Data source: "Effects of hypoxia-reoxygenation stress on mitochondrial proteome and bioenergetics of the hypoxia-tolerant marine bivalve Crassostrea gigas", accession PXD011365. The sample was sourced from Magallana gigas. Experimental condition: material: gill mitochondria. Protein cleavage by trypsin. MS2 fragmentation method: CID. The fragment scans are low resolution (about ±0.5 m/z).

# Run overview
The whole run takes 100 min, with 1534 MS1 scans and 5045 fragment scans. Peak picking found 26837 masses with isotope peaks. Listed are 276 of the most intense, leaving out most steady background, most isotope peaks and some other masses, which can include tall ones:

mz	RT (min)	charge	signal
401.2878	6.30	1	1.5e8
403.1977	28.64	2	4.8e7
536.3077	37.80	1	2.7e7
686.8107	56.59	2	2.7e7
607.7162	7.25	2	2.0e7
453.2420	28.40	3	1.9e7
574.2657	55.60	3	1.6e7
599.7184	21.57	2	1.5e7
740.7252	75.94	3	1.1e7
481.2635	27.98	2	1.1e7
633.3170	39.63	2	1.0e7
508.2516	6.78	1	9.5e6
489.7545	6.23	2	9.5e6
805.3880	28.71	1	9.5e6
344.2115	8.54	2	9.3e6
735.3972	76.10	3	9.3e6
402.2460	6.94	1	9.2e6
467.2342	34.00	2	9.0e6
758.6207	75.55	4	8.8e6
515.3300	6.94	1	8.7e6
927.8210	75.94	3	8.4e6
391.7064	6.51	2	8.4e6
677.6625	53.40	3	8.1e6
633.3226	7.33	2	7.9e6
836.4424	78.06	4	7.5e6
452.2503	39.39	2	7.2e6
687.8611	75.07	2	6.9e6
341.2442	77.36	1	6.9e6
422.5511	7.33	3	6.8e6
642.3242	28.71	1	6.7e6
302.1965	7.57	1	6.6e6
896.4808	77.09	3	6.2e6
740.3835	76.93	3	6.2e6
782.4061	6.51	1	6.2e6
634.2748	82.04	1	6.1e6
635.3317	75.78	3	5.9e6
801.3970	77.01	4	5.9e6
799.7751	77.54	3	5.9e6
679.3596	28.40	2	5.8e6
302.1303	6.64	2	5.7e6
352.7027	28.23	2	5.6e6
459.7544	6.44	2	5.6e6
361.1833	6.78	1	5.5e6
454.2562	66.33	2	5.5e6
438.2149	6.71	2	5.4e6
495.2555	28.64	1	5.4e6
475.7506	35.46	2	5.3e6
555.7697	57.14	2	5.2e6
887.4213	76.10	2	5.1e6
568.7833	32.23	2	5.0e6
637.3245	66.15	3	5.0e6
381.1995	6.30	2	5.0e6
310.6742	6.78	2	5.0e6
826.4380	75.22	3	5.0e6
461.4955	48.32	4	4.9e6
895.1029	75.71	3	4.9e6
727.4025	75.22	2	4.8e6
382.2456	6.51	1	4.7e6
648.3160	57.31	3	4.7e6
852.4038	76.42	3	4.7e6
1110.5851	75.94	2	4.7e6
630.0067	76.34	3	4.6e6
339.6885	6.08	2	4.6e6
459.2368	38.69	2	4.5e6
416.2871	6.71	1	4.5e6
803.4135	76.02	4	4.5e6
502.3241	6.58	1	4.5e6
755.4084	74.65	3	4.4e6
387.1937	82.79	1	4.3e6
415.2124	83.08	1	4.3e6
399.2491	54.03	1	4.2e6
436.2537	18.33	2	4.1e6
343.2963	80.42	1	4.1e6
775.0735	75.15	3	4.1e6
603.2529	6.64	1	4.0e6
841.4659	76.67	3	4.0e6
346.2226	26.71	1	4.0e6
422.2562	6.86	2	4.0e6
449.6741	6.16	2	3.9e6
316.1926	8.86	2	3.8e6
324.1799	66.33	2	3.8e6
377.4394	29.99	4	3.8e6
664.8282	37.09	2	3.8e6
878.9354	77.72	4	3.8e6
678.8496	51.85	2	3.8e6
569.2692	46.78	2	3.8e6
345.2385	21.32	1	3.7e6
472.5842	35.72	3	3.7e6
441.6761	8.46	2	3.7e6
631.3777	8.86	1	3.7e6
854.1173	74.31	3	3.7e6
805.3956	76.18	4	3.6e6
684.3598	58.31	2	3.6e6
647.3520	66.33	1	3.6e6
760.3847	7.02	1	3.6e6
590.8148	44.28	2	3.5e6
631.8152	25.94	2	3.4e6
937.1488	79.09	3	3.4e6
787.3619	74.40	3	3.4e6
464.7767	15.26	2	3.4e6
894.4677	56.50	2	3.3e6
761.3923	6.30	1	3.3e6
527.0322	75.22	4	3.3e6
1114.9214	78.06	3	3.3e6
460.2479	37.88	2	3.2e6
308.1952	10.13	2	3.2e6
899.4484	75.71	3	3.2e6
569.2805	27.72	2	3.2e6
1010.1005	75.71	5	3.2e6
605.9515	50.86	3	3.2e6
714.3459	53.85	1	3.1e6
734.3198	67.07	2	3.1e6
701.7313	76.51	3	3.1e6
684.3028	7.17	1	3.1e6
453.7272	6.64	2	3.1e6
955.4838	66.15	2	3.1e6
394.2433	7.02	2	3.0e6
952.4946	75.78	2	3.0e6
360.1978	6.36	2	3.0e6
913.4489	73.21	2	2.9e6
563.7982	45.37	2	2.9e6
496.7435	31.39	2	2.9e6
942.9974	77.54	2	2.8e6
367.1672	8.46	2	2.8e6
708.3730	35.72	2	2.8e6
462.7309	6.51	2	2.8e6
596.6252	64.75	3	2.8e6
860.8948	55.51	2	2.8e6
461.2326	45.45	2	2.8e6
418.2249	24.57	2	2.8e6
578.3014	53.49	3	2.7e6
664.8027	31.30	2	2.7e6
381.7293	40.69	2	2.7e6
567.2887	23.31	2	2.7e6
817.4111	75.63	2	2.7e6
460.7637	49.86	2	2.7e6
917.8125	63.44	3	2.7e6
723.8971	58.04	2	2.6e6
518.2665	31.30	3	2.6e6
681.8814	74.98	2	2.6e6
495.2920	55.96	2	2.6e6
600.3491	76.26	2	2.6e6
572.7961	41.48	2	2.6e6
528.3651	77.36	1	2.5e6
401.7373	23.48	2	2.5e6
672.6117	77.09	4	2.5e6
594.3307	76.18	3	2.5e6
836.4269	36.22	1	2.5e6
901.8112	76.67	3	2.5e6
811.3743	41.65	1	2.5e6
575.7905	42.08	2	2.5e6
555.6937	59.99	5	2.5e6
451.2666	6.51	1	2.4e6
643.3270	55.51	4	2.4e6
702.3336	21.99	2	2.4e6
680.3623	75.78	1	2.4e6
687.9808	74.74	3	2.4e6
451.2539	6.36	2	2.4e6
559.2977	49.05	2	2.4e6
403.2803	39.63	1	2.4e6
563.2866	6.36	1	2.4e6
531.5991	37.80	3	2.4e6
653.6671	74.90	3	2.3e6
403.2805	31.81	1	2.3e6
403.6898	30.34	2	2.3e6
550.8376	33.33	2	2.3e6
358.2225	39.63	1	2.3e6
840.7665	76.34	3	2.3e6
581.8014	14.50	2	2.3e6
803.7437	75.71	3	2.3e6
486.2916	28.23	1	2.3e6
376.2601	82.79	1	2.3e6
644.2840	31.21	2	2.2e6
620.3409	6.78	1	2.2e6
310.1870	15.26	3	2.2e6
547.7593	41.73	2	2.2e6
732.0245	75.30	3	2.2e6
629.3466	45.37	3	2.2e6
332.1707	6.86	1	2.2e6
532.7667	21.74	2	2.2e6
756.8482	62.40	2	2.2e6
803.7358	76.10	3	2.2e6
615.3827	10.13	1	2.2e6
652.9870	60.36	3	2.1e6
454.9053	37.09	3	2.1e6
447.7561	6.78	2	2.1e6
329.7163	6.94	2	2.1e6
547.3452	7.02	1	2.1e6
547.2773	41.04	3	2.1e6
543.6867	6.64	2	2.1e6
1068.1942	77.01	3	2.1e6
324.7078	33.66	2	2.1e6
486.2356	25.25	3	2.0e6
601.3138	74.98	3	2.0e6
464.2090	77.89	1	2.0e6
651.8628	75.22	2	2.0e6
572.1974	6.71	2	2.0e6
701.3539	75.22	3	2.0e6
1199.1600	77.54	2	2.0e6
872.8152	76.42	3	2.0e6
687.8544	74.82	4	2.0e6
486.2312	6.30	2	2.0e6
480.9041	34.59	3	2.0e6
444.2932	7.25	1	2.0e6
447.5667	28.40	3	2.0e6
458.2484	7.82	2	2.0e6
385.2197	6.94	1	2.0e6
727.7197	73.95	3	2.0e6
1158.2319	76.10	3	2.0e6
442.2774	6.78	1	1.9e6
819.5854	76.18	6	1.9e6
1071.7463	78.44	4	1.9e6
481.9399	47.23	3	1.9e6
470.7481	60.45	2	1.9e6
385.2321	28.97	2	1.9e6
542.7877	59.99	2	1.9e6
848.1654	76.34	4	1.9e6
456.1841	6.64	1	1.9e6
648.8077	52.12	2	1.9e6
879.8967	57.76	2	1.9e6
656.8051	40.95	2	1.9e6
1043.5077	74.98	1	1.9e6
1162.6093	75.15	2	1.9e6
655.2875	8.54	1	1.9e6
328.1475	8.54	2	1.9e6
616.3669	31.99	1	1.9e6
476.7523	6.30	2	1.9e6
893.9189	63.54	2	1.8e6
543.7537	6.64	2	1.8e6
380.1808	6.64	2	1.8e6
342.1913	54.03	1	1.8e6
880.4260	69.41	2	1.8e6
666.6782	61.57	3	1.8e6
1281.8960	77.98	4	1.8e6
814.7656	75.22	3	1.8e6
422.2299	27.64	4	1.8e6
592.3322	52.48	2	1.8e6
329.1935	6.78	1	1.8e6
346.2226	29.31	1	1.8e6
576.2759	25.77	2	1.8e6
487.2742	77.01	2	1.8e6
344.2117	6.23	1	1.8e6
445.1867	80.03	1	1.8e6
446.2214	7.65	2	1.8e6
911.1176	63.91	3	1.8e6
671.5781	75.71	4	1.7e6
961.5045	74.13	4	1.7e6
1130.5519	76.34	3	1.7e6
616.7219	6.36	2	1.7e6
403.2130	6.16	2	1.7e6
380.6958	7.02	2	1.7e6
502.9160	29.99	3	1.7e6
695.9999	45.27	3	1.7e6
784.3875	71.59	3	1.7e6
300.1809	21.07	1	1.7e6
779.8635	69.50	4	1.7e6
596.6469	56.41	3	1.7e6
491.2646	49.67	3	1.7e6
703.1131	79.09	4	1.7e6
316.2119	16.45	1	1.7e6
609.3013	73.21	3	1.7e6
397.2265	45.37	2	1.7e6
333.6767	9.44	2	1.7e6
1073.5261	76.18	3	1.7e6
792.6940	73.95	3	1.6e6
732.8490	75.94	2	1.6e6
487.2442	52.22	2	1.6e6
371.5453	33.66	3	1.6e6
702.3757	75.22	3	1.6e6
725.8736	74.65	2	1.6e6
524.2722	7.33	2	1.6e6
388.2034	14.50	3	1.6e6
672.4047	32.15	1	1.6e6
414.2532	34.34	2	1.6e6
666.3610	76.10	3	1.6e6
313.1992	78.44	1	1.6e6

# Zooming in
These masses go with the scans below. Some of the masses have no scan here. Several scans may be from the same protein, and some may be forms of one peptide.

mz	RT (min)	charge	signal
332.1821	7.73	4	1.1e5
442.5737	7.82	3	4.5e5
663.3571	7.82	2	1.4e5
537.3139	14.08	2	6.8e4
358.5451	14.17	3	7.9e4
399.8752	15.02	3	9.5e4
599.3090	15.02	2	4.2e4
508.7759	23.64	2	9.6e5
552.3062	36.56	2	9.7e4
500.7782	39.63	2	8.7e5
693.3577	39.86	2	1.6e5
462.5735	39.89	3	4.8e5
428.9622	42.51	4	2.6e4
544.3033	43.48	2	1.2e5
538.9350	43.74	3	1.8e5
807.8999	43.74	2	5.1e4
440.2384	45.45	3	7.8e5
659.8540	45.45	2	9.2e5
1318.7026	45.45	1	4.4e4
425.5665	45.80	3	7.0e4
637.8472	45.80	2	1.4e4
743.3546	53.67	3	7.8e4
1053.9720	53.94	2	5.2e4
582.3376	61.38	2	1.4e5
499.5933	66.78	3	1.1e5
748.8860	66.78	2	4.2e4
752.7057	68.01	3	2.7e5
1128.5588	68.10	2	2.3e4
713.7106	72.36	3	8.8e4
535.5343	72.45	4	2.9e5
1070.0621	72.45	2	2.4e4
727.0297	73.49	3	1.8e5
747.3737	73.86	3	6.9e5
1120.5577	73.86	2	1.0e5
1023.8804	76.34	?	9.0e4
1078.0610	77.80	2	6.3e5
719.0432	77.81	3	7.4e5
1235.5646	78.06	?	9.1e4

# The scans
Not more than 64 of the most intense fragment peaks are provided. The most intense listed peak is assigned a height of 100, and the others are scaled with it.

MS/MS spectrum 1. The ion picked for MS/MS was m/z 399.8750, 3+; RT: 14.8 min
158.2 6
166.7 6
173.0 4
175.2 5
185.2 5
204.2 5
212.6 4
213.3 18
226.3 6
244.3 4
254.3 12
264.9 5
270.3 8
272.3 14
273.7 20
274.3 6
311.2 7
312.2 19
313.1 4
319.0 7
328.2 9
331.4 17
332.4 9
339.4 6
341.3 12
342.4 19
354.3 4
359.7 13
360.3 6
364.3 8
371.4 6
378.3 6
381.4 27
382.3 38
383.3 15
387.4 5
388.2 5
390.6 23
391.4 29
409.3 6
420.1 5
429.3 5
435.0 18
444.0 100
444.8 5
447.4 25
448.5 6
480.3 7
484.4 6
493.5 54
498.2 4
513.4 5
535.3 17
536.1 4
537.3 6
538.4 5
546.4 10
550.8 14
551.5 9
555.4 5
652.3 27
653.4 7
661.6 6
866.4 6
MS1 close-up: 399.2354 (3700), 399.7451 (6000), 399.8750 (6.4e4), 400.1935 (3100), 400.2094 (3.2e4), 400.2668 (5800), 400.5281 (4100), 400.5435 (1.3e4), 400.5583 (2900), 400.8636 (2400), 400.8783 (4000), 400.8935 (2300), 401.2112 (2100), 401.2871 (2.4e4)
Peak identities: a2 (185.2); y2 (204.2); b2 (213.3); y5++ (273.7); b3 (312.2); y6++ (331.4); y7++ (359.7); a4 (381.4); b4-H2O (391.4); b4 (409.3); y9-H2O++ (435.0); y9++ (444.0); y4 (447.4); y4 13C (448.5); b5 (480.3); y10++ (493.5); b6 (537.3); y5 (546.4); y11++ (550.8); b7 (652.3); b7 13C (653.4); y6 (661.6); b9 (866.4)
Suggested sequence: PDVPAGDVDKGK
Est. probability: 99%

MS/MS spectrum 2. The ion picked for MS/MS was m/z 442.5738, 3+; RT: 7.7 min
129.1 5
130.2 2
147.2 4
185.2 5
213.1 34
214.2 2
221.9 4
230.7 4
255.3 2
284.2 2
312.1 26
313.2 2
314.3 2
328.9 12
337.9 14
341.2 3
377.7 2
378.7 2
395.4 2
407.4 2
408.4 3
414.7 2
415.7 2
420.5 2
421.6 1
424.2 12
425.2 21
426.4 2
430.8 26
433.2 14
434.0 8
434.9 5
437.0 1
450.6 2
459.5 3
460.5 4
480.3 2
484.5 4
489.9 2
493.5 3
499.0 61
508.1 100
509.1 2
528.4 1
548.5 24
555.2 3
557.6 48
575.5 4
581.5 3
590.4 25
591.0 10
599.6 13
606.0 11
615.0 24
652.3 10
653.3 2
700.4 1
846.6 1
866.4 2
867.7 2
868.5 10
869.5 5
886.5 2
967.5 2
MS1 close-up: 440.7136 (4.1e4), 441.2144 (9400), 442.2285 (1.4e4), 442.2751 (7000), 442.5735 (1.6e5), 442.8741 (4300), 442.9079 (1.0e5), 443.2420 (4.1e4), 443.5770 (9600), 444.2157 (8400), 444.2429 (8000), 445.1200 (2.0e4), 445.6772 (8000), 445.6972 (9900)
Relative to scan 1, the neutral mass is about 128.10 Da heavier. The peaks in common include scan 1's b2, b3, b7 and b9. Shifted by that mass, divided by the ion's charge: scan 1's y4 to 575.5 (y5 here), y5++ to 337.9 (y6++ here), y7++ to 424.2 (y8++ here), y9++ to 508.1 (y10++ here), y10++ to 557.6 (y11++ here).
Peak identities: y1 (147.2); a2 (185.2); b2 (213.1); y4++ (230.7); b3 (312.1); y3-H2O (314.3); y6-H2O++ (328.9); y6++ (337.9); y8++ (424.2); y9++ (459.5); y4 (460.5); y10-H2O++ (499.0); y10++ (508.1); y11-H2O++ (548.5); y11++ (557.6); y5 (575.5); b12++ (590.4); y12-H2O++ (606.0); y12++ (615.0); b7 (652.3); b7 13C (653.3); y8 (846.6); b9 (866.4)
Suggested sequence: PDVPAGDVDKGKK
Est. probability: 99%

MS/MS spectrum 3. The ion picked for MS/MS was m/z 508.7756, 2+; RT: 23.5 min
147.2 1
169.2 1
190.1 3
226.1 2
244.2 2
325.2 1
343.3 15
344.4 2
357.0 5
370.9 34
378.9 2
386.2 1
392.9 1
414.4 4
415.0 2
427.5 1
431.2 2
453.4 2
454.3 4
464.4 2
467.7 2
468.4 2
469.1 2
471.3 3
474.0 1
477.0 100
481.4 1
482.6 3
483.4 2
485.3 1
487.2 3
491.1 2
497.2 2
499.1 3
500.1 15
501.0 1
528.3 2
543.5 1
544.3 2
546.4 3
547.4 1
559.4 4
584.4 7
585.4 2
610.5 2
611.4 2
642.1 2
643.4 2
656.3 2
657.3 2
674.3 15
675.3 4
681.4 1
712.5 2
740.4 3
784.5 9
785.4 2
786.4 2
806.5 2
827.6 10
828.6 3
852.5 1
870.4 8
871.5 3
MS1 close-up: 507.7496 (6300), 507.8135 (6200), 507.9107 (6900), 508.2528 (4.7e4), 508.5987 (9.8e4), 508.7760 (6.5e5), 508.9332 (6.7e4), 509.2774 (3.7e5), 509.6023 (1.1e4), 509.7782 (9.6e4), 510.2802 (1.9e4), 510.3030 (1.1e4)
Peak identities: b1 (190.1); y3 (343.3); y6++ (357.0); y7++ (414.4); y4-NH3 (454.3); y4 (471.3); precursor-H2O++ (500.1); b4-H2O (528.3); b4 (546.4); y5 (584.4); y5 13C (585.4); b5-H2O (656.3); b5 (674.3); b5 13C (675.3); y6 (712.5); y7 (827.6); y7 13C (828.6); b7 (870.4); b7 13C (871.5)
Suggested sequence: [+42.0106]-M[+15.9949]DKLQPVK
Est. probability: 99%

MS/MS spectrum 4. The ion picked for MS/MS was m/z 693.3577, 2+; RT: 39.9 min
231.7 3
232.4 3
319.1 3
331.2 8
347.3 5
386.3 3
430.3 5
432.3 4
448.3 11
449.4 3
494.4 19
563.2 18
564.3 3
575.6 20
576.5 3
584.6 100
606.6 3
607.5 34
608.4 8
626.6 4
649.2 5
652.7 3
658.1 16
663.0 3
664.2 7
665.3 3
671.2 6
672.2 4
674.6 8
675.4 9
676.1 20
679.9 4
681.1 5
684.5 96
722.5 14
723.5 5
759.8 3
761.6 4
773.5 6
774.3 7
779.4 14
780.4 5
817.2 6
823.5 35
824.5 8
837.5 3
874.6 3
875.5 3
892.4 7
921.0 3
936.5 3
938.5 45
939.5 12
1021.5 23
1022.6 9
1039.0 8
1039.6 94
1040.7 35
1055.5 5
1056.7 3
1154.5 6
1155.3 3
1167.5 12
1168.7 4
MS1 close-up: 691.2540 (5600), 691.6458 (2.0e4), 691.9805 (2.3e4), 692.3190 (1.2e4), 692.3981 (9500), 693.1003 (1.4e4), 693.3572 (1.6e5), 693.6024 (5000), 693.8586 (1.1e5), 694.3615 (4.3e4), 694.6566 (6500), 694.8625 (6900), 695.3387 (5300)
Peak identities: y3 (331.2); b3 (347.3); b4-H2O (430.3); b4 (448.3); b4 13C (449.4); y4 (494.4); b5 (563.2); b5 13C (564.3); y10++ (584.6); y5 (607.5); y5 13C (608.4); y11++ (658.1); b6 (664.2); b6 13C (665.3); precursor-H2O++ (684.5); y6 (722.5); y6 13C (723.5); b7 (779.4); b7 13C (780.4); y7 (823.5); y7 13C (824.5); b8-H2O (874.6); b8-NH3 (875.5); b8 (892.4); y8 (938.5); y8 13C (939.5); y9-H2O (1021.5); y9 (1039.6); y9 13C (1040.7); b9 (1055.5); b10 (1154.5); b10 13C (1155.3); y10 (1167.5); y10 13C (1168.7)
Suggested sequence: AFKTDTDLYVGR
Est. probability: 99%

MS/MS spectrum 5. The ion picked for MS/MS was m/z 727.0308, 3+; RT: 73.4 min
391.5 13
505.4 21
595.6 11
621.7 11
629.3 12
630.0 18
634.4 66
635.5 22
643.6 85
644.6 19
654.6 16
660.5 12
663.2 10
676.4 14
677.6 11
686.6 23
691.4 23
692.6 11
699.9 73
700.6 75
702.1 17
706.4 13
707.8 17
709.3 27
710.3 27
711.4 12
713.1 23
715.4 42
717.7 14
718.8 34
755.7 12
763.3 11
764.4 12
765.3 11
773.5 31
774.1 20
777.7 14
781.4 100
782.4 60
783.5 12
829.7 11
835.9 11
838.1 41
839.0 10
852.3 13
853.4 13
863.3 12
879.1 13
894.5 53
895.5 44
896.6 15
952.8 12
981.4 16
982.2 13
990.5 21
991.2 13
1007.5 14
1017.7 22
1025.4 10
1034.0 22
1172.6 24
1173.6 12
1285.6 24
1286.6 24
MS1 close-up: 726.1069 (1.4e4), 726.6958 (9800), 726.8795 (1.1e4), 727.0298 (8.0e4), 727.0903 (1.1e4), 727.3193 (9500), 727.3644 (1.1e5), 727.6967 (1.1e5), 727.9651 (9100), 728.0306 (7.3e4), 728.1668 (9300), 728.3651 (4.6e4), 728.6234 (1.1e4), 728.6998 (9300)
Peak identities: y4 (505.4); y5 (634.4); y5 13C (635.5); b11++ (643.6); b12++ (699.9); y6-NH3 or b13-H2O++ (764.4); b13++ (773.5); y6 (781.4); y6 13C (782.4); b14++ (838.1); y7 (894.5); y16++ or y8-NH3 (990.5); y8 (1007.5); b10 (1172.6); b10 13C (1173.6); b11 (1285.6)
Suggested sequence: ISQFYHPDALLIFEDDQK
Est. probability: 99%

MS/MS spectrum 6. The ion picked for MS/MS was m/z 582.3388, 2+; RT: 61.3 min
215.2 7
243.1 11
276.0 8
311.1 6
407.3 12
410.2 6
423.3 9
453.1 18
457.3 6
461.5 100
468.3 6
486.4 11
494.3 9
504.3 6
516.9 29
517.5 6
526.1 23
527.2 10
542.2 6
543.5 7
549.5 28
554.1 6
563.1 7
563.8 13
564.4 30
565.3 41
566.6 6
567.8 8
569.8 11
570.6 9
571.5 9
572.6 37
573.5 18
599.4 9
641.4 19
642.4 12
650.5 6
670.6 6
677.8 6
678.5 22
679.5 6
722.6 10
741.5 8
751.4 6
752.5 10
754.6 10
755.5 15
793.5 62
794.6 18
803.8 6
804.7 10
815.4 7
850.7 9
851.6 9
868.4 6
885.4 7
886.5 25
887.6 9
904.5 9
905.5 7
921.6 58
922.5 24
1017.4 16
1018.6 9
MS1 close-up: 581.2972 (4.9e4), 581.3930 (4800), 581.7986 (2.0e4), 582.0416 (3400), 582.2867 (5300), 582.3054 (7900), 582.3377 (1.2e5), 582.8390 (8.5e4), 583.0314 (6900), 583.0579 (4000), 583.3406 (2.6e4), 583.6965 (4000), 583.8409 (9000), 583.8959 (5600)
Peak identities: a2 (215.2); b2 (243.1); y3 (423.3); y8++ (461.5); b4-H2O (468.3); b4 (486.4); y4 (494.3); y9++ (526.1); y5 (565.3); b5 (599.4); b6 (670.6); y6 (678.5); y6 13C (679.5); b7 (741.5); y7 (793.5); y7 13C (794.6); b8-H2O (886.5); b8-H2O 13C (887.6); b8 (904.5); y8 (921.6); y8 13C (922.5); b9 (1017.4); b9 13C (1018.6)
Suggested sequence: IEKDIAAYIK
Est. probability: 99%

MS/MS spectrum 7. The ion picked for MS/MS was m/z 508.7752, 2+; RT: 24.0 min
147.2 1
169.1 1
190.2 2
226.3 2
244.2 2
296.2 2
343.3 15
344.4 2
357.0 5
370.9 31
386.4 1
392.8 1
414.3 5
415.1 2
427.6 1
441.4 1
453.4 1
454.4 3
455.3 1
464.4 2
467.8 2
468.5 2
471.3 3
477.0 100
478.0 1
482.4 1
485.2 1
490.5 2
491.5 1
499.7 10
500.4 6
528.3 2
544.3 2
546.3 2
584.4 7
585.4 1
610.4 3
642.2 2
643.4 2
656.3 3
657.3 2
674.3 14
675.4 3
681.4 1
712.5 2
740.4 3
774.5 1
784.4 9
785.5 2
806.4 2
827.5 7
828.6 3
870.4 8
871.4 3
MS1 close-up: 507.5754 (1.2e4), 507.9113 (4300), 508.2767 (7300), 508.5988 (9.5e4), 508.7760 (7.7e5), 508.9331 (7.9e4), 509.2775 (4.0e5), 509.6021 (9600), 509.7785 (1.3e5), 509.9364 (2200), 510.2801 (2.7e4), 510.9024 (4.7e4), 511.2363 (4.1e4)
Same precursor as scan 3. The peaks in common include that scan's b5, b7, y3, y4, y5, y6++, y7 and y7++.
Peak identities: b1 (190.2); y3 (343.3); y6++ (357.0); y7++ (414.3); y4 (471.3); precursor-H2O++ (499.7); b4-H2O (528.3); y5 (584.4); y5 13C (585.4); b5-H2O (656.3); b5 (674.3); b5 13C (675.4); y7 (827.5); y7 13C (828.6); b7 (870.4); b7 13C (871.4)
Suggested sequence: [+42.0106]-M[+15.9949]DKLQPVK
Est. probability: 99%

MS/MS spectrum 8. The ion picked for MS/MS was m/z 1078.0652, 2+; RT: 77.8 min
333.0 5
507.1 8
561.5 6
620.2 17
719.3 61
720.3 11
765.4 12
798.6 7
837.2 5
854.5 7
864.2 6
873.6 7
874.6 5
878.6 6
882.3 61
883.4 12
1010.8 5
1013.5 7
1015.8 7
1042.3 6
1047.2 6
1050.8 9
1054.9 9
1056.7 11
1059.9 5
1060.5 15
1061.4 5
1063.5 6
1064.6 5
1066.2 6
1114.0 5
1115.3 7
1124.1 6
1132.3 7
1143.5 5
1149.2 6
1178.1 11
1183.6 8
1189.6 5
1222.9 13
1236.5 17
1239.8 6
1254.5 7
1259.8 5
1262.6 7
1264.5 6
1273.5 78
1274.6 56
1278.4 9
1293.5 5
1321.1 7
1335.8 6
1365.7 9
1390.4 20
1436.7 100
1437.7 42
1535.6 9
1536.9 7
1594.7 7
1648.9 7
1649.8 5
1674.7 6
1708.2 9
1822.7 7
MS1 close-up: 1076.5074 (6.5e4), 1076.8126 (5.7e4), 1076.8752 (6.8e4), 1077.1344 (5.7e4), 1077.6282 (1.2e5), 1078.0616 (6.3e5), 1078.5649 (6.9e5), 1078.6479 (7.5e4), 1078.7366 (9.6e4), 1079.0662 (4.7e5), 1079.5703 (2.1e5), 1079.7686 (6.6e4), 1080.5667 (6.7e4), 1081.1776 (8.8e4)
Peak identities: y2 (333.0); b4 (507.1); b5 (620.2); b6 (719.3); b6 13C (720.3); y6 (765.4); b7-H2O (864.2); y7 (878.6); b7 (882.3); b7 13C (883.4); y9 (1063.5); b10-NH3 (1189.6); y11 (1273.5); y11 13C (1274.6); b12 (1390.4); y12 (1436.7); y12 13C (1437.7); y13 (1535.6); b14 (1594.7); y14 (1648.9); y14 13C (1649.8); b16 (1822.7)
Suggested sequence: DYEVLVYPINALGFLDWK
Est. probability: 99%

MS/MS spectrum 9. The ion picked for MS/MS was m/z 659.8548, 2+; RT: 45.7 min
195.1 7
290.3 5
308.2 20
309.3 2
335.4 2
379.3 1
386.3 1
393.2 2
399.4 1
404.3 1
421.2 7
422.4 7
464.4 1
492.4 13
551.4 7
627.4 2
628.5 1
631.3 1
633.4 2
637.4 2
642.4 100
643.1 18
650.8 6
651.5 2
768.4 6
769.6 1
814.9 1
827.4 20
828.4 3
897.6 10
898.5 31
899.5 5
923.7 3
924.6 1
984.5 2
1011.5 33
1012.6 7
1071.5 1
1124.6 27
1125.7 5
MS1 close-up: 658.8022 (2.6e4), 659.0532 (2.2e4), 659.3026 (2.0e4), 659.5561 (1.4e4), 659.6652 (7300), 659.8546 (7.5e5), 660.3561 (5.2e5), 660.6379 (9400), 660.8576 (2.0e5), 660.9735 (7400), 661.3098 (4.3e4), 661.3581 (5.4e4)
Peak identities: b2 (195.1); b3-H2O (290.3); b3 (308.2); y3 (335.4); b4 (421.2); y4 (422.4); b5 (492.4); y5 (551.4); a6 (627.4); b6-H2O (637.4); precursor-H2O++ (650.8); b7 (768.4); y7 (827.4); y7 13C (828.4); b8 (897.6); y8 (898.5); y8 13C (899.5); b9 (984.5); y9 (1011.5); y9 13C (1012.6); y10 (1124.6); y10 13C (1125.7)
Suggested sequence: GHLIAYLESSTK
Est. probability: 99%

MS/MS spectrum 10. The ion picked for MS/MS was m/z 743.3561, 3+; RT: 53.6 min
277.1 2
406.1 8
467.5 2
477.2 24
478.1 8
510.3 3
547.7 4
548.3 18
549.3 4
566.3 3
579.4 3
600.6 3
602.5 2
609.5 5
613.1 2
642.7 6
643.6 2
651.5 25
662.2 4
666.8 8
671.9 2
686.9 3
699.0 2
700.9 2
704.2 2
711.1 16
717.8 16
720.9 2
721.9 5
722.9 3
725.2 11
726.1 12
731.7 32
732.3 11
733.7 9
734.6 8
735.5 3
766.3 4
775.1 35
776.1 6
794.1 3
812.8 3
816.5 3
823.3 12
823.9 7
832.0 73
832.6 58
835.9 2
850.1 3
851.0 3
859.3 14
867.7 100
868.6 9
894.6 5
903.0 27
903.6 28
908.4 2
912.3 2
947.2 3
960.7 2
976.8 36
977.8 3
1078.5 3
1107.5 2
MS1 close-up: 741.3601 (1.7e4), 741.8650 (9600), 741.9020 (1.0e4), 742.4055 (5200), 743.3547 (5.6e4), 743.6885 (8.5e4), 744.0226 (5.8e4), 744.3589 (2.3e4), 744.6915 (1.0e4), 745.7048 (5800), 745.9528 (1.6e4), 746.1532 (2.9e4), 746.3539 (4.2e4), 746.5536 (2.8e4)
Peak identities: b5-H2O (548.3); b5-H2O 13C (549.3); b5 (566.3); y12++ (609.5); y19+++ (651.5); b14++ (699.0); y14++ (717.8); y6 (731.7); y15++ (775.1); y16-H2O++ (823.3); y16++ (832.0); y7 (832.6); y17++ (867.7); y18++ (903.0); y19++ (976.8)
Suggested sequence: EFFAANDTDGSGALTADEIRK
Est. probability: 99%

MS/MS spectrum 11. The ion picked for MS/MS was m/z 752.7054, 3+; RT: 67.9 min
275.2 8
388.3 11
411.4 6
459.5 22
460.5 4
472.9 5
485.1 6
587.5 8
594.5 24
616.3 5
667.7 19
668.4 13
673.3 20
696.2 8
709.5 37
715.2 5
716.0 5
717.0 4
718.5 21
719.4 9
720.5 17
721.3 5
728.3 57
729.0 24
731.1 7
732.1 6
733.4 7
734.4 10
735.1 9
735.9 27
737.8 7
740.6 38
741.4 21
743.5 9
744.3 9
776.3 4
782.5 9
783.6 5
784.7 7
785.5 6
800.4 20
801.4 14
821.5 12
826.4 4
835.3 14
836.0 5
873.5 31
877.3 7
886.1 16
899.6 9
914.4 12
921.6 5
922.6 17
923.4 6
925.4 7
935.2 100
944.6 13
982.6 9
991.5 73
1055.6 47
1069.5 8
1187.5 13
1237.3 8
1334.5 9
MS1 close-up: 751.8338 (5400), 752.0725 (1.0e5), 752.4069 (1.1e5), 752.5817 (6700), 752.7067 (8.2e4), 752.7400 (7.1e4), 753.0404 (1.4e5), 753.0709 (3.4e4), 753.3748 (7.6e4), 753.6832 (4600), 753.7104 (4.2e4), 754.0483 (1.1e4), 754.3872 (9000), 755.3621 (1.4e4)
Peak identities: y2 (275.2); y3 (388.3); y7++ (411.4); y4 (459.5); y4 13C (460.5); b11++ (472.9); y5 (587.5); b14++ (594.5); b8 (673.3); b16-H2O++ (709.5); b16++ (718.5); y7 (821.5); b18-H2O++ (826.4); b18++ (835.3); b10 (873.5); b19++ (899.6); y8 (922.6); b20++ (935.2); b11 (944.6); b21-H2O++ (982.6); b21++ (991.5); b22++ (1055.6); y9 (1069.5); b14 (1187.5); b15 (1334.5)
Suggested sequence: PGGGM[+15.9949]SGITVAGDAFTAYQALQK
Est. probability: 98%

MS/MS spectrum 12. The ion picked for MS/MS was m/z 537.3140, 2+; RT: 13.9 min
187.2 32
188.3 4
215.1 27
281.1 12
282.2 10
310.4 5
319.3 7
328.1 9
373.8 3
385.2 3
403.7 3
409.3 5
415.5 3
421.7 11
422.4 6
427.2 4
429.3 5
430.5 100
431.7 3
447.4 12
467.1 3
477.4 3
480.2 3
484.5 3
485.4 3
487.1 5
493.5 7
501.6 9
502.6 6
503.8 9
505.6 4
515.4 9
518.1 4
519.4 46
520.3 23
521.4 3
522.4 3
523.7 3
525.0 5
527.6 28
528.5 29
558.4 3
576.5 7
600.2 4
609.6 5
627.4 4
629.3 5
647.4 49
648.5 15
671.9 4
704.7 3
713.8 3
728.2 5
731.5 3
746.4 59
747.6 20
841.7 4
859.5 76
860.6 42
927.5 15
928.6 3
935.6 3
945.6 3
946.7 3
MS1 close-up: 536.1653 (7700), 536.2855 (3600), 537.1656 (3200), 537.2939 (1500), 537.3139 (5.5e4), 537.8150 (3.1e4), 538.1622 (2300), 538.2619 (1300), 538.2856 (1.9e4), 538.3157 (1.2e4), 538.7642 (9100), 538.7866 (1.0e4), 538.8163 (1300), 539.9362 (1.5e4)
Peak identities: a2 (187.2); b2 (215.1); b3-H2O (310.4); y3 (319.3); b3 (328.1); b4-H2O (409.3); b4 (427.2); y4-H2O (429.3); y8++ (430.5); y4 (447.4); b5-H2O (480.2); precursor-H2O++ (528.5); y5-H2O (558.4); y5 (576.5); b6 (627.4); y6-H2O (629.3); y6 (647.4); y6 13C (648.5); y7 (746.4); y7 13C (747.6); y8 (859.5); y8 13C (860.6); b9 (927.5); b9 13C (928.6)
Suggested sequence: TIIVAEKGDK
Est. probability: 99%

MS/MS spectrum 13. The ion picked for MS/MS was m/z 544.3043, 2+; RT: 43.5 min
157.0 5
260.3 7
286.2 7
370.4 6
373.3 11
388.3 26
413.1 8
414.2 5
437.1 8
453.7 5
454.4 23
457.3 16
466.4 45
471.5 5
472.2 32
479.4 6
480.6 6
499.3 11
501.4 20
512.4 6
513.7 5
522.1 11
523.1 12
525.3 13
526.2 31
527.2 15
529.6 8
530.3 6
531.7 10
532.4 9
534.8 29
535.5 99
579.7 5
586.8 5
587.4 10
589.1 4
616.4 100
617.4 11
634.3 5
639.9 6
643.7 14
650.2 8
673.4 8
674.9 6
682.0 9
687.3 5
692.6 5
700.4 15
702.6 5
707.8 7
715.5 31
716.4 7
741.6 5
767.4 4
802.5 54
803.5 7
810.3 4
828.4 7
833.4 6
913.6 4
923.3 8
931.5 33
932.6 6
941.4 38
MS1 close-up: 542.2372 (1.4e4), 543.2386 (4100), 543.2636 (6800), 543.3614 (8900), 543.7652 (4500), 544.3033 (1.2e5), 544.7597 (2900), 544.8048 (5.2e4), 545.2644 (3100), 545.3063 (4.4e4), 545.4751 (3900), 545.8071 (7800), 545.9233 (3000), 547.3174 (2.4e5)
Peak identities: b2 (157.0); y2 (260.3); b3 (286.2); y3-H2O (370.4); b4 (373.3); y3 (388.3); b5-H2O (454.4); y8-H2O++ (457.3); y8++ (466.4); b5 (472.2); y4 (501.4); precursor-H2O++ (535.5); b6 (587.4); y5 (616.4); y5 13C (617.4); b7 (700.4); y6 (715.5); y6 13C (716.4); y7 (802.5); y7 13C (803.5); b8 (828.4); y8 (931.5); y8 13C (932.6); b9 (941.4)
Suggested sequence: GVESVDIQIK
Est. probability: 99%

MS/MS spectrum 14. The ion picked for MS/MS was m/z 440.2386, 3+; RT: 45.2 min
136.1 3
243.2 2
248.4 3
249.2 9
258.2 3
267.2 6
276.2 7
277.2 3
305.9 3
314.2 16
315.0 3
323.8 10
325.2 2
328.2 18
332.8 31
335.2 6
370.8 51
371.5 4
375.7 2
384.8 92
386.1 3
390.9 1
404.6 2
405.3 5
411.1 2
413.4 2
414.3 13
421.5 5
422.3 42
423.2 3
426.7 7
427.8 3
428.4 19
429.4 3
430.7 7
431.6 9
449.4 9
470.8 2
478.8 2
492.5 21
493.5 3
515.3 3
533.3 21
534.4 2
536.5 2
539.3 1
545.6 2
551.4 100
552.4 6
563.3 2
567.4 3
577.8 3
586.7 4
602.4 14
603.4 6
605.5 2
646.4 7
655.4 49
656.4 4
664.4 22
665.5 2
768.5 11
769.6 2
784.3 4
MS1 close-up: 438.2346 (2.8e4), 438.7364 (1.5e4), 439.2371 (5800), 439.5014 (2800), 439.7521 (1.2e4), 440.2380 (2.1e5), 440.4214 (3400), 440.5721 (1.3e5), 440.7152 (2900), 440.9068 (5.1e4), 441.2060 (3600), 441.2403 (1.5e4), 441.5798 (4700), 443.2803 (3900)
The same neutral mass as scan 9, at another charge and at about the same time. Recurring here: scan 9's b5, b7, y3, y4 and y5.
Peak identities: Imm-Y (136.1); y5++ (276.2); y6-H2O++ (323.8); b6++ (328.2); y6++ (332.8); y3 (335.2); b7++ (384.8); y7++ (414.3); y4 (422.3); y4 13C (423.2); b8++ (449.4); b5 (492.5); b5 13C (493.5); y5-H2O (533.3); y5-H2O 13C (534.4); y5 (551.4); y5 13C (552.4); y6-H2O (646.4); b6 (655.4); b6 13C (656.4); y6 (664.4); y6 13C (665.5); b7 (768.5); b7 13C (769.6)
Suggested sequence: GHLIAYLESSTK
Est. probability: 99%

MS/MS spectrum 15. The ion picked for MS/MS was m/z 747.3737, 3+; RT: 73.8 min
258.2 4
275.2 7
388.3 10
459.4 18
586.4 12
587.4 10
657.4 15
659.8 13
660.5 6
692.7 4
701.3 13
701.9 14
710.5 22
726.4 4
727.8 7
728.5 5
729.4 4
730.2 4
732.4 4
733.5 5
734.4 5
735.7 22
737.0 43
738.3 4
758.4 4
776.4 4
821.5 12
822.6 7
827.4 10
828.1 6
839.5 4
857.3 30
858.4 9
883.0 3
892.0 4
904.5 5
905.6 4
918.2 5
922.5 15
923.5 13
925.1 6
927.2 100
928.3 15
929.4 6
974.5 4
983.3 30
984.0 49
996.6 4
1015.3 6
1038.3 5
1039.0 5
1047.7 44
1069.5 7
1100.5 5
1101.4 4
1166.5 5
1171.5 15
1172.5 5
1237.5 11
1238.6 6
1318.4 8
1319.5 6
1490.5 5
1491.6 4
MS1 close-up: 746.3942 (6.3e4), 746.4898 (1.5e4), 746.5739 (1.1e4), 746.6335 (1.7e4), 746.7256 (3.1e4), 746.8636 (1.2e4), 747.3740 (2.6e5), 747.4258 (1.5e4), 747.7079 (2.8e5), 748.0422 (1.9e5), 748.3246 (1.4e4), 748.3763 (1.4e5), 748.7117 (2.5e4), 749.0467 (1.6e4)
Compared with scan 11, the neutral mass is about 16.00 Da lighter. Recurring here: that scan's y2, y3, y4, y7, y8 and y9. Moved by the same mass, divided by the ion's charge: that scan's b8 to 657.4, b10 to 857.3, b14 to 1171.5, b14++ to 586.4, b16++ to 710.5.
Peak identities: y2-NH3 (258.2); y2 (275.2); y3 (388.3); y4 (459.4); b14++ (586.4); b8 (657.4); b15++ (659.8); y13++ (692.7); b16-H2O++ (701.3); b16++ (710.5); y6-H2O (732.4); b17-H2O++ (737.0); b9 (758.4); y7 (821.5); y7 13C (822.6); b18++ (827.4); b10-H2O (839.5); b10 (857.3); b10 13C (858.4); y8-H2O (904.5); y8 (922.5); b20++ (927.2); b21-H2O++ (974.5); b21++ (984.0); y20++ (1015.3); b22++ (1047.7); y9 (1069.5); b13 (1100.5); b14 (1171.5); b14 13C (1172.5)
Suggested sequence: PGGGMSGITVAGDAFTAYQALQK
Est. probability: 99%

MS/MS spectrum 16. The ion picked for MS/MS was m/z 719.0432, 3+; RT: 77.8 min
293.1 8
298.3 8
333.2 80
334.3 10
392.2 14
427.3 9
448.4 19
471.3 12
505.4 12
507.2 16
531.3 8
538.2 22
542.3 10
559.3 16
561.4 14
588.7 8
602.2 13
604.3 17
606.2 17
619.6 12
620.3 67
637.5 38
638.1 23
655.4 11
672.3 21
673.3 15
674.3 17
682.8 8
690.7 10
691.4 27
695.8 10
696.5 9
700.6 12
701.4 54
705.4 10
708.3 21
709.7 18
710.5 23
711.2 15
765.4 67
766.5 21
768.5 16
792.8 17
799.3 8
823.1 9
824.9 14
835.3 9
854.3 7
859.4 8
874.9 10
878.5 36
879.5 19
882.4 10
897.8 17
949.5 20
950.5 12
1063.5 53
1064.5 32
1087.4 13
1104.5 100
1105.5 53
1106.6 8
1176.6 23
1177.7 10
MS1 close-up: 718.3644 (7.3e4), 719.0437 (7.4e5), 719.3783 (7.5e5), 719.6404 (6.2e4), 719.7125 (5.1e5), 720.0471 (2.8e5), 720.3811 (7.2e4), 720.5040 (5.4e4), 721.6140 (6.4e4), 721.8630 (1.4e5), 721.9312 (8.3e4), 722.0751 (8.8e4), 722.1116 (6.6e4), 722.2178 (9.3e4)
The same neutral mass as scan 8, in a different charge state and at about the same time. Recurring here: that scan's b4, b5, b7, y2, y6, y7 and y9.
Peak identities: y2 (333.2); y3 (448.4); b4 (507.2); y4 (561.4); b10++ (604.3); b5 (620.3); y11++ (637.5); y5-NH3 or a6 (691.4); b12++ (695.8); b6-H2O (701.4); y5 (708.3); y6 (765.4); y6 13C (766.5); y13++ (768.5); y14++ (824.9); y7 (878.5); y7 13C (879.5); b7 (882.4); y8 (949.5); y8 13C (950.5); y9 (1063.5); y9 13C (1064.5); y10 (1176.6); y10 13C (1177.7)
Suggested sequence: DYEVLVYPINALGFLDWK
Est. probability: 99%

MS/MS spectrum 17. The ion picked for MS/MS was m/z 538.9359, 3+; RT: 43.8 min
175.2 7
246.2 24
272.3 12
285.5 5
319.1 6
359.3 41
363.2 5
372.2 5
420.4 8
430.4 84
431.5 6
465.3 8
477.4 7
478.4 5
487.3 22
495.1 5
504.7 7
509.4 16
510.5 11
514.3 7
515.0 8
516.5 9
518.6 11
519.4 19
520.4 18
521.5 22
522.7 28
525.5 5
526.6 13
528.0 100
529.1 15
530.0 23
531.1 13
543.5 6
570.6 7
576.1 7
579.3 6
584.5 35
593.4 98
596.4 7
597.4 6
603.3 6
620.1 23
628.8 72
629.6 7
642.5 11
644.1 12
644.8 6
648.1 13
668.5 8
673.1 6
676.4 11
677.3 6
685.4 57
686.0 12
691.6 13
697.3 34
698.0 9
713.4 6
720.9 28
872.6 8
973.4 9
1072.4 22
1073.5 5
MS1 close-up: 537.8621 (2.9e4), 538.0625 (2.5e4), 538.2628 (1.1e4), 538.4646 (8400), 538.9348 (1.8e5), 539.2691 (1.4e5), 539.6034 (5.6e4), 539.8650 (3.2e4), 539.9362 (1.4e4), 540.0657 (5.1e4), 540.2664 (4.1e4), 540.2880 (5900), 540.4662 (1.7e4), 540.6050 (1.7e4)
Peak identities: y1 (175.2); y2 (246.2); y5++ (272.3); y3 (359.3); b7++ (372.2); y4 (430.4); y4 13C (431.5); b9++ (487.3); b5 (509.4); y5-H2O (525.5); b10-H2O++ (528.0); y5 (543.5); b6-NH3 (579.3); b11-H2O++ (584.5); b11++ (593.4); b6 (596.4); b12++ (628.8); y6 (642.5); b13-H2O++ (676.4); b13++ (685.4); b14++ (720.9); y8 (872.6); b9 (973.4); b10 (1072.4); b10 13C (1073.5)
Suggested sequence: HSGNLSM[+15.9949]DDVIAIAR
Est. probability: 99%

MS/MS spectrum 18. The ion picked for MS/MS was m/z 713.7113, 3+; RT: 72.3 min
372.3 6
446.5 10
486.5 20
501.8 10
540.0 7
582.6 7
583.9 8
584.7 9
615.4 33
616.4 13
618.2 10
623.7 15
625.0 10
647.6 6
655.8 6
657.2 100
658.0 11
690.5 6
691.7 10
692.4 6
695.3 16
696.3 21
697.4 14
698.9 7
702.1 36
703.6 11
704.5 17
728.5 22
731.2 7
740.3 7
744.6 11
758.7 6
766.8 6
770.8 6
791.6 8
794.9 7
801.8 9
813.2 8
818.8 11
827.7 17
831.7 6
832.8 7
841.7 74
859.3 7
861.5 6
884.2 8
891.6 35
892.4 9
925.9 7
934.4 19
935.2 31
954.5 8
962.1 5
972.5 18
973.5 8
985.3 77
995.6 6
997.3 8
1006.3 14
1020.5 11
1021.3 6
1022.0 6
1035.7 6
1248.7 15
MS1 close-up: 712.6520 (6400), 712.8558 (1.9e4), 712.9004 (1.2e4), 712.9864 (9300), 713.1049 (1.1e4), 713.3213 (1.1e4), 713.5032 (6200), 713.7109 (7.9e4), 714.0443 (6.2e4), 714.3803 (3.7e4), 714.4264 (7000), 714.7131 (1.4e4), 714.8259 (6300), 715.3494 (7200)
Peak identities: y3 (372.3); y7++ (446.5); y4 (486.5); y9++ (584.7); y5 (615.4); y5 13C (616.4); y15+++ (623.7); b11++ (625.0); y16+++ (657.2); y11++ (691.7); y6 (728.5); y13++ (813.2); b14++ (827.7); y14++ (841.7); b8 (859.3); y7 (891.6); y7 13C (892.4); y15++ (934.4); b9 (972.5); b9 13C (973.5); y16++ (985.3); b17++ (997.3); y8 (1020.5); b11 (1248.7)
Suggested sequence: GITWGKDTLFEYLENPKK
Est. probability: 99%

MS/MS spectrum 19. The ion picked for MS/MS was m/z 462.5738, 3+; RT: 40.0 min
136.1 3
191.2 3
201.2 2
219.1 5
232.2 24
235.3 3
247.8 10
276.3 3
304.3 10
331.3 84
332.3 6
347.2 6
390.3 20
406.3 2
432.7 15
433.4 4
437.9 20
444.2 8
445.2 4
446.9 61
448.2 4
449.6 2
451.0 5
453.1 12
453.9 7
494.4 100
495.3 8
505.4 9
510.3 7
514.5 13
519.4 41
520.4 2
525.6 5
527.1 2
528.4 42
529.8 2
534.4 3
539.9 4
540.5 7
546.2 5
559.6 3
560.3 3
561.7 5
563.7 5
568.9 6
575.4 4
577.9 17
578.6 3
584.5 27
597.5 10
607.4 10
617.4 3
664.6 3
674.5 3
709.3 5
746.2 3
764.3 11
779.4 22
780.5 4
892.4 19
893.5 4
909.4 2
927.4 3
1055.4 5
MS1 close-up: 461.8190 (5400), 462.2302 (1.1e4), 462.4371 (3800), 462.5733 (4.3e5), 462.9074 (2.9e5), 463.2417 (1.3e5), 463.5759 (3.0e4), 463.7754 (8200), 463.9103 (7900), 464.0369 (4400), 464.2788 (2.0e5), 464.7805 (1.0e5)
The same neutral mass as scan 4, in a different charge state and at about the same time. Shared peaks include that scan's b3, b7, b8, y3, y4, y5 and y10++.
Peak identities: Imm-Y (136.1); a2 (191.2); b2-H2O (201.2); b2 (219.1); y2 (232.2); y4++ (247.8); y5++ (304.3); y3 (331.3); b3 (347.2); b7++ (390.3); b8-H2O++ (437.9); b8++ (446.9); y4 (494.4); y4 13C (495.3); b9-H2O++ (519.4); b9++ (528.4); b10++ (577.9); y10++ (584.5); b11-H2O++ (597.5); y5 (607.4); b7 (779.4); b7 13C (780.5); b8 (892.4); b8 13C (893.5)
Suggested sequence: AFKTDTDLYVGR
Est. probability: 99%

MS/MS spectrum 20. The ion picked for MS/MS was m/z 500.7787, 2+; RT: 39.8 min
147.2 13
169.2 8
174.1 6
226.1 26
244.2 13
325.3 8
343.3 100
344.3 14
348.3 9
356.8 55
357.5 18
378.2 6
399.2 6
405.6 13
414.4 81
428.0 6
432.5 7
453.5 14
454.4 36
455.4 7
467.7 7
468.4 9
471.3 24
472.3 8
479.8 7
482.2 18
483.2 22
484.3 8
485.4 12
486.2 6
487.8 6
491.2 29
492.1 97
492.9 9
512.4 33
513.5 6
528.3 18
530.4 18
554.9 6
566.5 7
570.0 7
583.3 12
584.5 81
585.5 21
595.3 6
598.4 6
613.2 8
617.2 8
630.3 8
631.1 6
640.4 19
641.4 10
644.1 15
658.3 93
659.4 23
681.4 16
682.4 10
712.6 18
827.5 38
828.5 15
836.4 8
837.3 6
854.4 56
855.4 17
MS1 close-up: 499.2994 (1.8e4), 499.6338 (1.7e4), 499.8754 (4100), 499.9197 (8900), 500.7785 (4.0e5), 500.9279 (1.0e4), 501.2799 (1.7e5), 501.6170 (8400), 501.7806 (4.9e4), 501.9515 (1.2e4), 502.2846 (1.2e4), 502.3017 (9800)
Compared with scan 7, this peptide measures about 15.99 Da lighter. Recurring here: that scan's y3, y4, y5, y6++, y7 and y7++. Shifted by that mass: that scan's b1 to 174.1, b5 to 658.3, b7 to 854.4.
Peak identities: y1 (147.2); b1 (174.1); y3-H2O (325.3); y3 (343.3); y6++ (356.8); b6++ (378.2); b3-H2O (399.2); y7++ (414.4); y4 (471.3); y4 13C (472.3); precursor-H2O++ (492.1); b4-H2O (512.4); b4-H2O 13C (513.5); b4 (530.4); y5-H2O (566.5); y5 (584.5); y5 13C (585.5); b5-H2O (640.4); b5-H2O 13C (641.4); b5 (658.3); b5 13C (659.4); y6 (712.6); y7 (827.5); y7 13C (828.5); b7-H2O (836.4); b7 (854.4); b7 13C (855.4)
Suggested sequence: [+42.0106]-MDKLQPVK
Est. probability: 99%

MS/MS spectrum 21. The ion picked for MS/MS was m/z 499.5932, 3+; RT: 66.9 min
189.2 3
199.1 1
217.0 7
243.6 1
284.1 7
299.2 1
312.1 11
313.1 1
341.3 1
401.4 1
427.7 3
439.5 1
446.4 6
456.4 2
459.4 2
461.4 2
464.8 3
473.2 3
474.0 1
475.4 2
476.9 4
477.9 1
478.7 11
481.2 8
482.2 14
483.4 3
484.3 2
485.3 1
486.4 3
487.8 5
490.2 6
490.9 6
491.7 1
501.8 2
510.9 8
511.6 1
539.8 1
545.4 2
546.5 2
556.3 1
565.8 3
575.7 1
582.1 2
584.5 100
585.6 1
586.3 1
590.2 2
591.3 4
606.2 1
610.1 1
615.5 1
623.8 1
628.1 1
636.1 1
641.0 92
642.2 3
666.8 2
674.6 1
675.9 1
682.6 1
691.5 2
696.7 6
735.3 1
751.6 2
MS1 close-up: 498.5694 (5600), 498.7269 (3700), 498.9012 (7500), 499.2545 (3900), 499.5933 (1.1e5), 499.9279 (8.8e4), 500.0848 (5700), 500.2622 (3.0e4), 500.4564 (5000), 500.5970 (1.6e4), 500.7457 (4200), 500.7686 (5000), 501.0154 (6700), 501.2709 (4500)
Against scan 18, the neutral mass is about 642.35 Da lighter. Shared peaks include scan 18's y4, y7++ and y9++. Moved by the same mass: scan 18's b8 to 217.0 (b2 here).
Peak identities: a2 (189.2); b2 (217.0); b3-H2O (312.1); y7++ (446.4); y4 (486.4); y8++ (510.9); y9++ (584.5); y10++ (641.0)
Suggested sequence: DTLFEYLENPKK
Est. probability: 99%

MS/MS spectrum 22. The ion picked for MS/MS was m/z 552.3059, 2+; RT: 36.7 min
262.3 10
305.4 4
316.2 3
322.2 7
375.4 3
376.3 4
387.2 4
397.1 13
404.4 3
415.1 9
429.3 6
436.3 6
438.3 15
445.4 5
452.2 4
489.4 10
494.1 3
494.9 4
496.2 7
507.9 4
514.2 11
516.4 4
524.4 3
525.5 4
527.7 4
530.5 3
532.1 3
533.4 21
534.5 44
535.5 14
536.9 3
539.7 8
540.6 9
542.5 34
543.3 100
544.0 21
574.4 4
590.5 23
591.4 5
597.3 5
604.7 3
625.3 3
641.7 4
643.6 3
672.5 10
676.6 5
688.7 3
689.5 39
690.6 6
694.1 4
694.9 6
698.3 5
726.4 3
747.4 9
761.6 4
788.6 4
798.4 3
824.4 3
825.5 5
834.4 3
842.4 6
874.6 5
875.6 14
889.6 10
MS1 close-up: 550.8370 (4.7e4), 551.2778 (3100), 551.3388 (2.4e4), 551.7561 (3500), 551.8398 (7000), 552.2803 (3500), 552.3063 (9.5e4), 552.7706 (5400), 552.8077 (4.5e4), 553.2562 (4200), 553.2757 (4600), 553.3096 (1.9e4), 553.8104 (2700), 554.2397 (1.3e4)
Peak identities: y2 (262.3); b3 (316.2); y3 (375.4); b4-H2O (397.1); b4 (415.1); y4 (489.4); b5 (514.2); precursor-H2O++ (543.3); y5 (590.5); y5 13C (591.4); b6-H2O (597.3); y6-NH3 (672.5); y6 (689.5); y6 13C (690.6); y7 (788.6); b8-H2O (824.4); b8-NH3 (825.5); b8 (842.4); y8 (889.6)
Suggested sequence: VDTVVTNLSR
Est. probability: 99%

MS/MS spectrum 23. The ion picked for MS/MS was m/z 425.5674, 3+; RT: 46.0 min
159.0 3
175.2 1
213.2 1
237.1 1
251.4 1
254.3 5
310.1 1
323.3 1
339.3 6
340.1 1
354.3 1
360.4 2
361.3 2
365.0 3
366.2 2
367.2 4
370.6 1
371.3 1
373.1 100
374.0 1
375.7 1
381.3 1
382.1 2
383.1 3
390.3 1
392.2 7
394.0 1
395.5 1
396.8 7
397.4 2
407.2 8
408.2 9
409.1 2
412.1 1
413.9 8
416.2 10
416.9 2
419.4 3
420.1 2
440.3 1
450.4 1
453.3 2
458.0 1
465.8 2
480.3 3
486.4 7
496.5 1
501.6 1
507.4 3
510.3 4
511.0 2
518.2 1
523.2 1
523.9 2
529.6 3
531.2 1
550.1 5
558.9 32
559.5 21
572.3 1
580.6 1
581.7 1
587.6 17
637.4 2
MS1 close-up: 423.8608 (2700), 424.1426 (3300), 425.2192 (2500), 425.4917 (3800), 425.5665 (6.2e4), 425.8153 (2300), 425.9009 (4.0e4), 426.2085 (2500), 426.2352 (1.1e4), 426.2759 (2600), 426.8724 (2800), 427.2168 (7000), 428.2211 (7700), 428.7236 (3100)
Peak identities: b2 (159.0); y4++ (254.3); y6++ (339.3); y10+++ (373.1); y7++ (396.8); y8++ (453.3); y4 (507.4); y9++ (510.3); y10++ (558.9); y11++ (587.6)
Suggested sequence: TGPNLN[+0.9840]GLFGRK
Est. probability: 95%

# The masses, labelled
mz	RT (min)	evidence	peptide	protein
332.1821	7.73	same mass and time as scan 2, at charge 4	PDVPAGDVDKGKK	Cytochrome c domain-containing protein (A0A8W8MEF6)
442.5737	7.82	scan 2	PDVPAGDVDKGKK	Cytochrome c domain-containing protein (A0A8W8MEF6)
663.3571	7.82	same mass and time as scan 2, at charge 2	PDVPAGDVDKGKK	Cytochrome c domain-containing protein (A0A8W8MEF6)
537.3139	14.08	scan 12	TIIVAEKGDK	Dynein heavy chain 10, axonemal (K1R5R4)
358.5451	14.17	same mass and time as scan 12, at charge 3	TIIVAEKGDK	Dynein heavy chain 10, axonemal (K1R5R4)
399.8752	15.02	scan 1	PDVPAGDVDKGK	Cytochrome c domain-containing protein (A0A8W8MEF6)
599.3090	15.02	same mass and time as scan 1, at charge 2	PDVPAGDVDKGK	Cytochrome c domain-containing protein (A0A8W8MEF6)
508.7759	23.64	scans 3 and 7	[+42.0106]-M[+15.9949]DKLQPVK	Small ribosomal subunit protein eS28 (A0A8W8KBR0)
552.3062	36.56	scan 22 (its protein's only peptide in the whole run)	VDTVVTNLSR	ATP synthase subunits region ORF 7 (K1QJK7) (rests on one peptide)
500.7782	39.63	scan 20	[+42.0106]-MDKLQPVK	Small ribosomal subunit protein eS28 (A0A8W8KBR0)
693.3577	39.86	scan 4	AFKTDTDLYVGR	DM9-containing protein-2CgDM9CP-2 (A0A2L2BH67)
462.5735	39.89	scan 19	AFKTDTDLYVGR	DM9-containing protein-2CgDM9CP-2 (A0A2L2BH67)
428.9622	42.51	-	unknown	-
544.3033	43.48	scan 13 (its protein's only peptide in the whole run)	GVESVDIQIK	UspA domain-containing protein (A0A8W8LZT0) (rests on one peptide)
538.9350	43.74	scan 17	HSGNLSM[+15.9949]DDVIAIAR	Large ribosomal subunit protein uL11 (A0A8W8N1Z8)
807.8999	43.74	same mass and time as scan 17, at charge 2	HSGNLSM[+15.9949]DDVIAIAR	Large ribosomal subunit protein uL11 (A0A8W8N1Z8)
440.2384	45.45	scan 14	GHLIAYLESSTK	Cytochrome c domain-containing protein (A0A8W8MEF6)
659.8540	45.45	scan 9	GHLIAYLESSTK	Cytochrome c domain-containing protein (A0A8W8MEF6)
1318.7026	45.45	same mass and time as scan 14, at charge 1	GHLIAYLESSTK	Cytochrome c domain-containing protein (A0A8W8MEF6)
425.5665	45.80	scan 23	TGPNLN[+0.9840]GLFGRK	Cytochrome c domain-containing protein (A0A8W8MEF6)
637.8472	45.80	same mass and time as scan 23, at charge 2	TGPNLN[+0.9840]GLFGRK	Cytochrome c domain-containing protein (A0A8W8MEF6)
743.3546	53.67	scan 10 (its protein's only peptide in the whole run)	EFFAANDTDGSGALTADEIRK	Calmodulin-like protein (K1PP68) (rests on one peptide)
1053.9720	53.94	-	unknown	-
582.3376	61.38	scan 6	IEKDIAAYIK	Dynein light chain (K1R3A7)
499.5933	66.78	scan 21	DTLFEYLENPKK	Cytochrome c domain-containing protein (A0A8W8MEF6)
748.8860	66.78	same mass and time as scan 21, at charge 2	DTLFEYLENPKK	Cytochrome c domain-containing protein (A0A8W8MEF6)
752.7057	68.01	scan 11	PGGGM[+15.9949]SGITVAGDAFTAYQALQK	Dynein heavy chain 10, axonemal (K1R5R4)
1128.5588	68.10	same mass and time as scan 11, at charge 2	PGGGM[+15.9949]SGITVAGDAFTAYQALQK	Dynein heavy chain 10, axonemal (K1R5R4)
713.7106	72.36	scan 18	GITWGKDTLFEYLENPKK	Cytochrome c domain-containing protein (A0A8W8MEF6)
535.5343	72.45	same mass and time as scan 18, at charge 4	GITWGKDTLFEYLENPKK	Cytochrome c domain-containing protein (A0A8W8MEF6)
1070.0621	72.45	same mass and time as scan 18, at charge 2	GITWGKDTLFEYLENPKK	Cytochrome c domain-containing protein (A0A8W8MEF6)
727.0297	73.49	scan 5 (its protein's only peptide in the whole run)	ISQFYHPDALLIFEDDQK	NTF2-related export protein (A0A8W8JZE7) (rests on one peptide)
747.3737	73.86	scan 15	PGGGMSGITVAGDAFTAYQALQK	Dynein heavy chain 10, axonemal (K1R5R4)
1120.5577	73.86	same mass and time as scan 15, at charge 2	PGGGMSGITVAGDAFTAYQALQK	Dynein heavy chain 10, axonemal (K1R5R4)
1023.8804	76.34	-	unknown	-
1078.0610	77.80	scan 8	DYEVLVYPINALGFLDWK	DM9-containing protein-2CgDM9CP-2 (A0A2L2BH67)
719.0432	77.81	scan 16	DYEVLVYPINALGFLDWK	DM9-containing protein-2CgDM9CP-2 (A0A2L2BH67)
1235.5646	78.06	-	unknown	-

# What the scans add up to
- Scans 1, 2, 9, 14, 18, 21 and 23: 6 peptides of Cytochrome c domain-containing protein (A0A8W8MEF6, Magallana gigas). These scans cover residues 21-33, 53-64, 81-98 and 117-128 of its 128 residues.
- Scans 4, 8, 16 and 19: 2 peptides of DM9-containing protein-2CgDM9CP-2 (A0A2L2BH67, Magallana gigas). These scans cover residues 64-81 and 92-103 of its 145 residues.
- Scans 11, 12 and 15: 2 peptides of Dynein heavy chain 10, axonemal (CGI_10024887, K1R5R4, Magallana gigas). These scans cover residues 2-24 and 40-49 of its 5116 residues.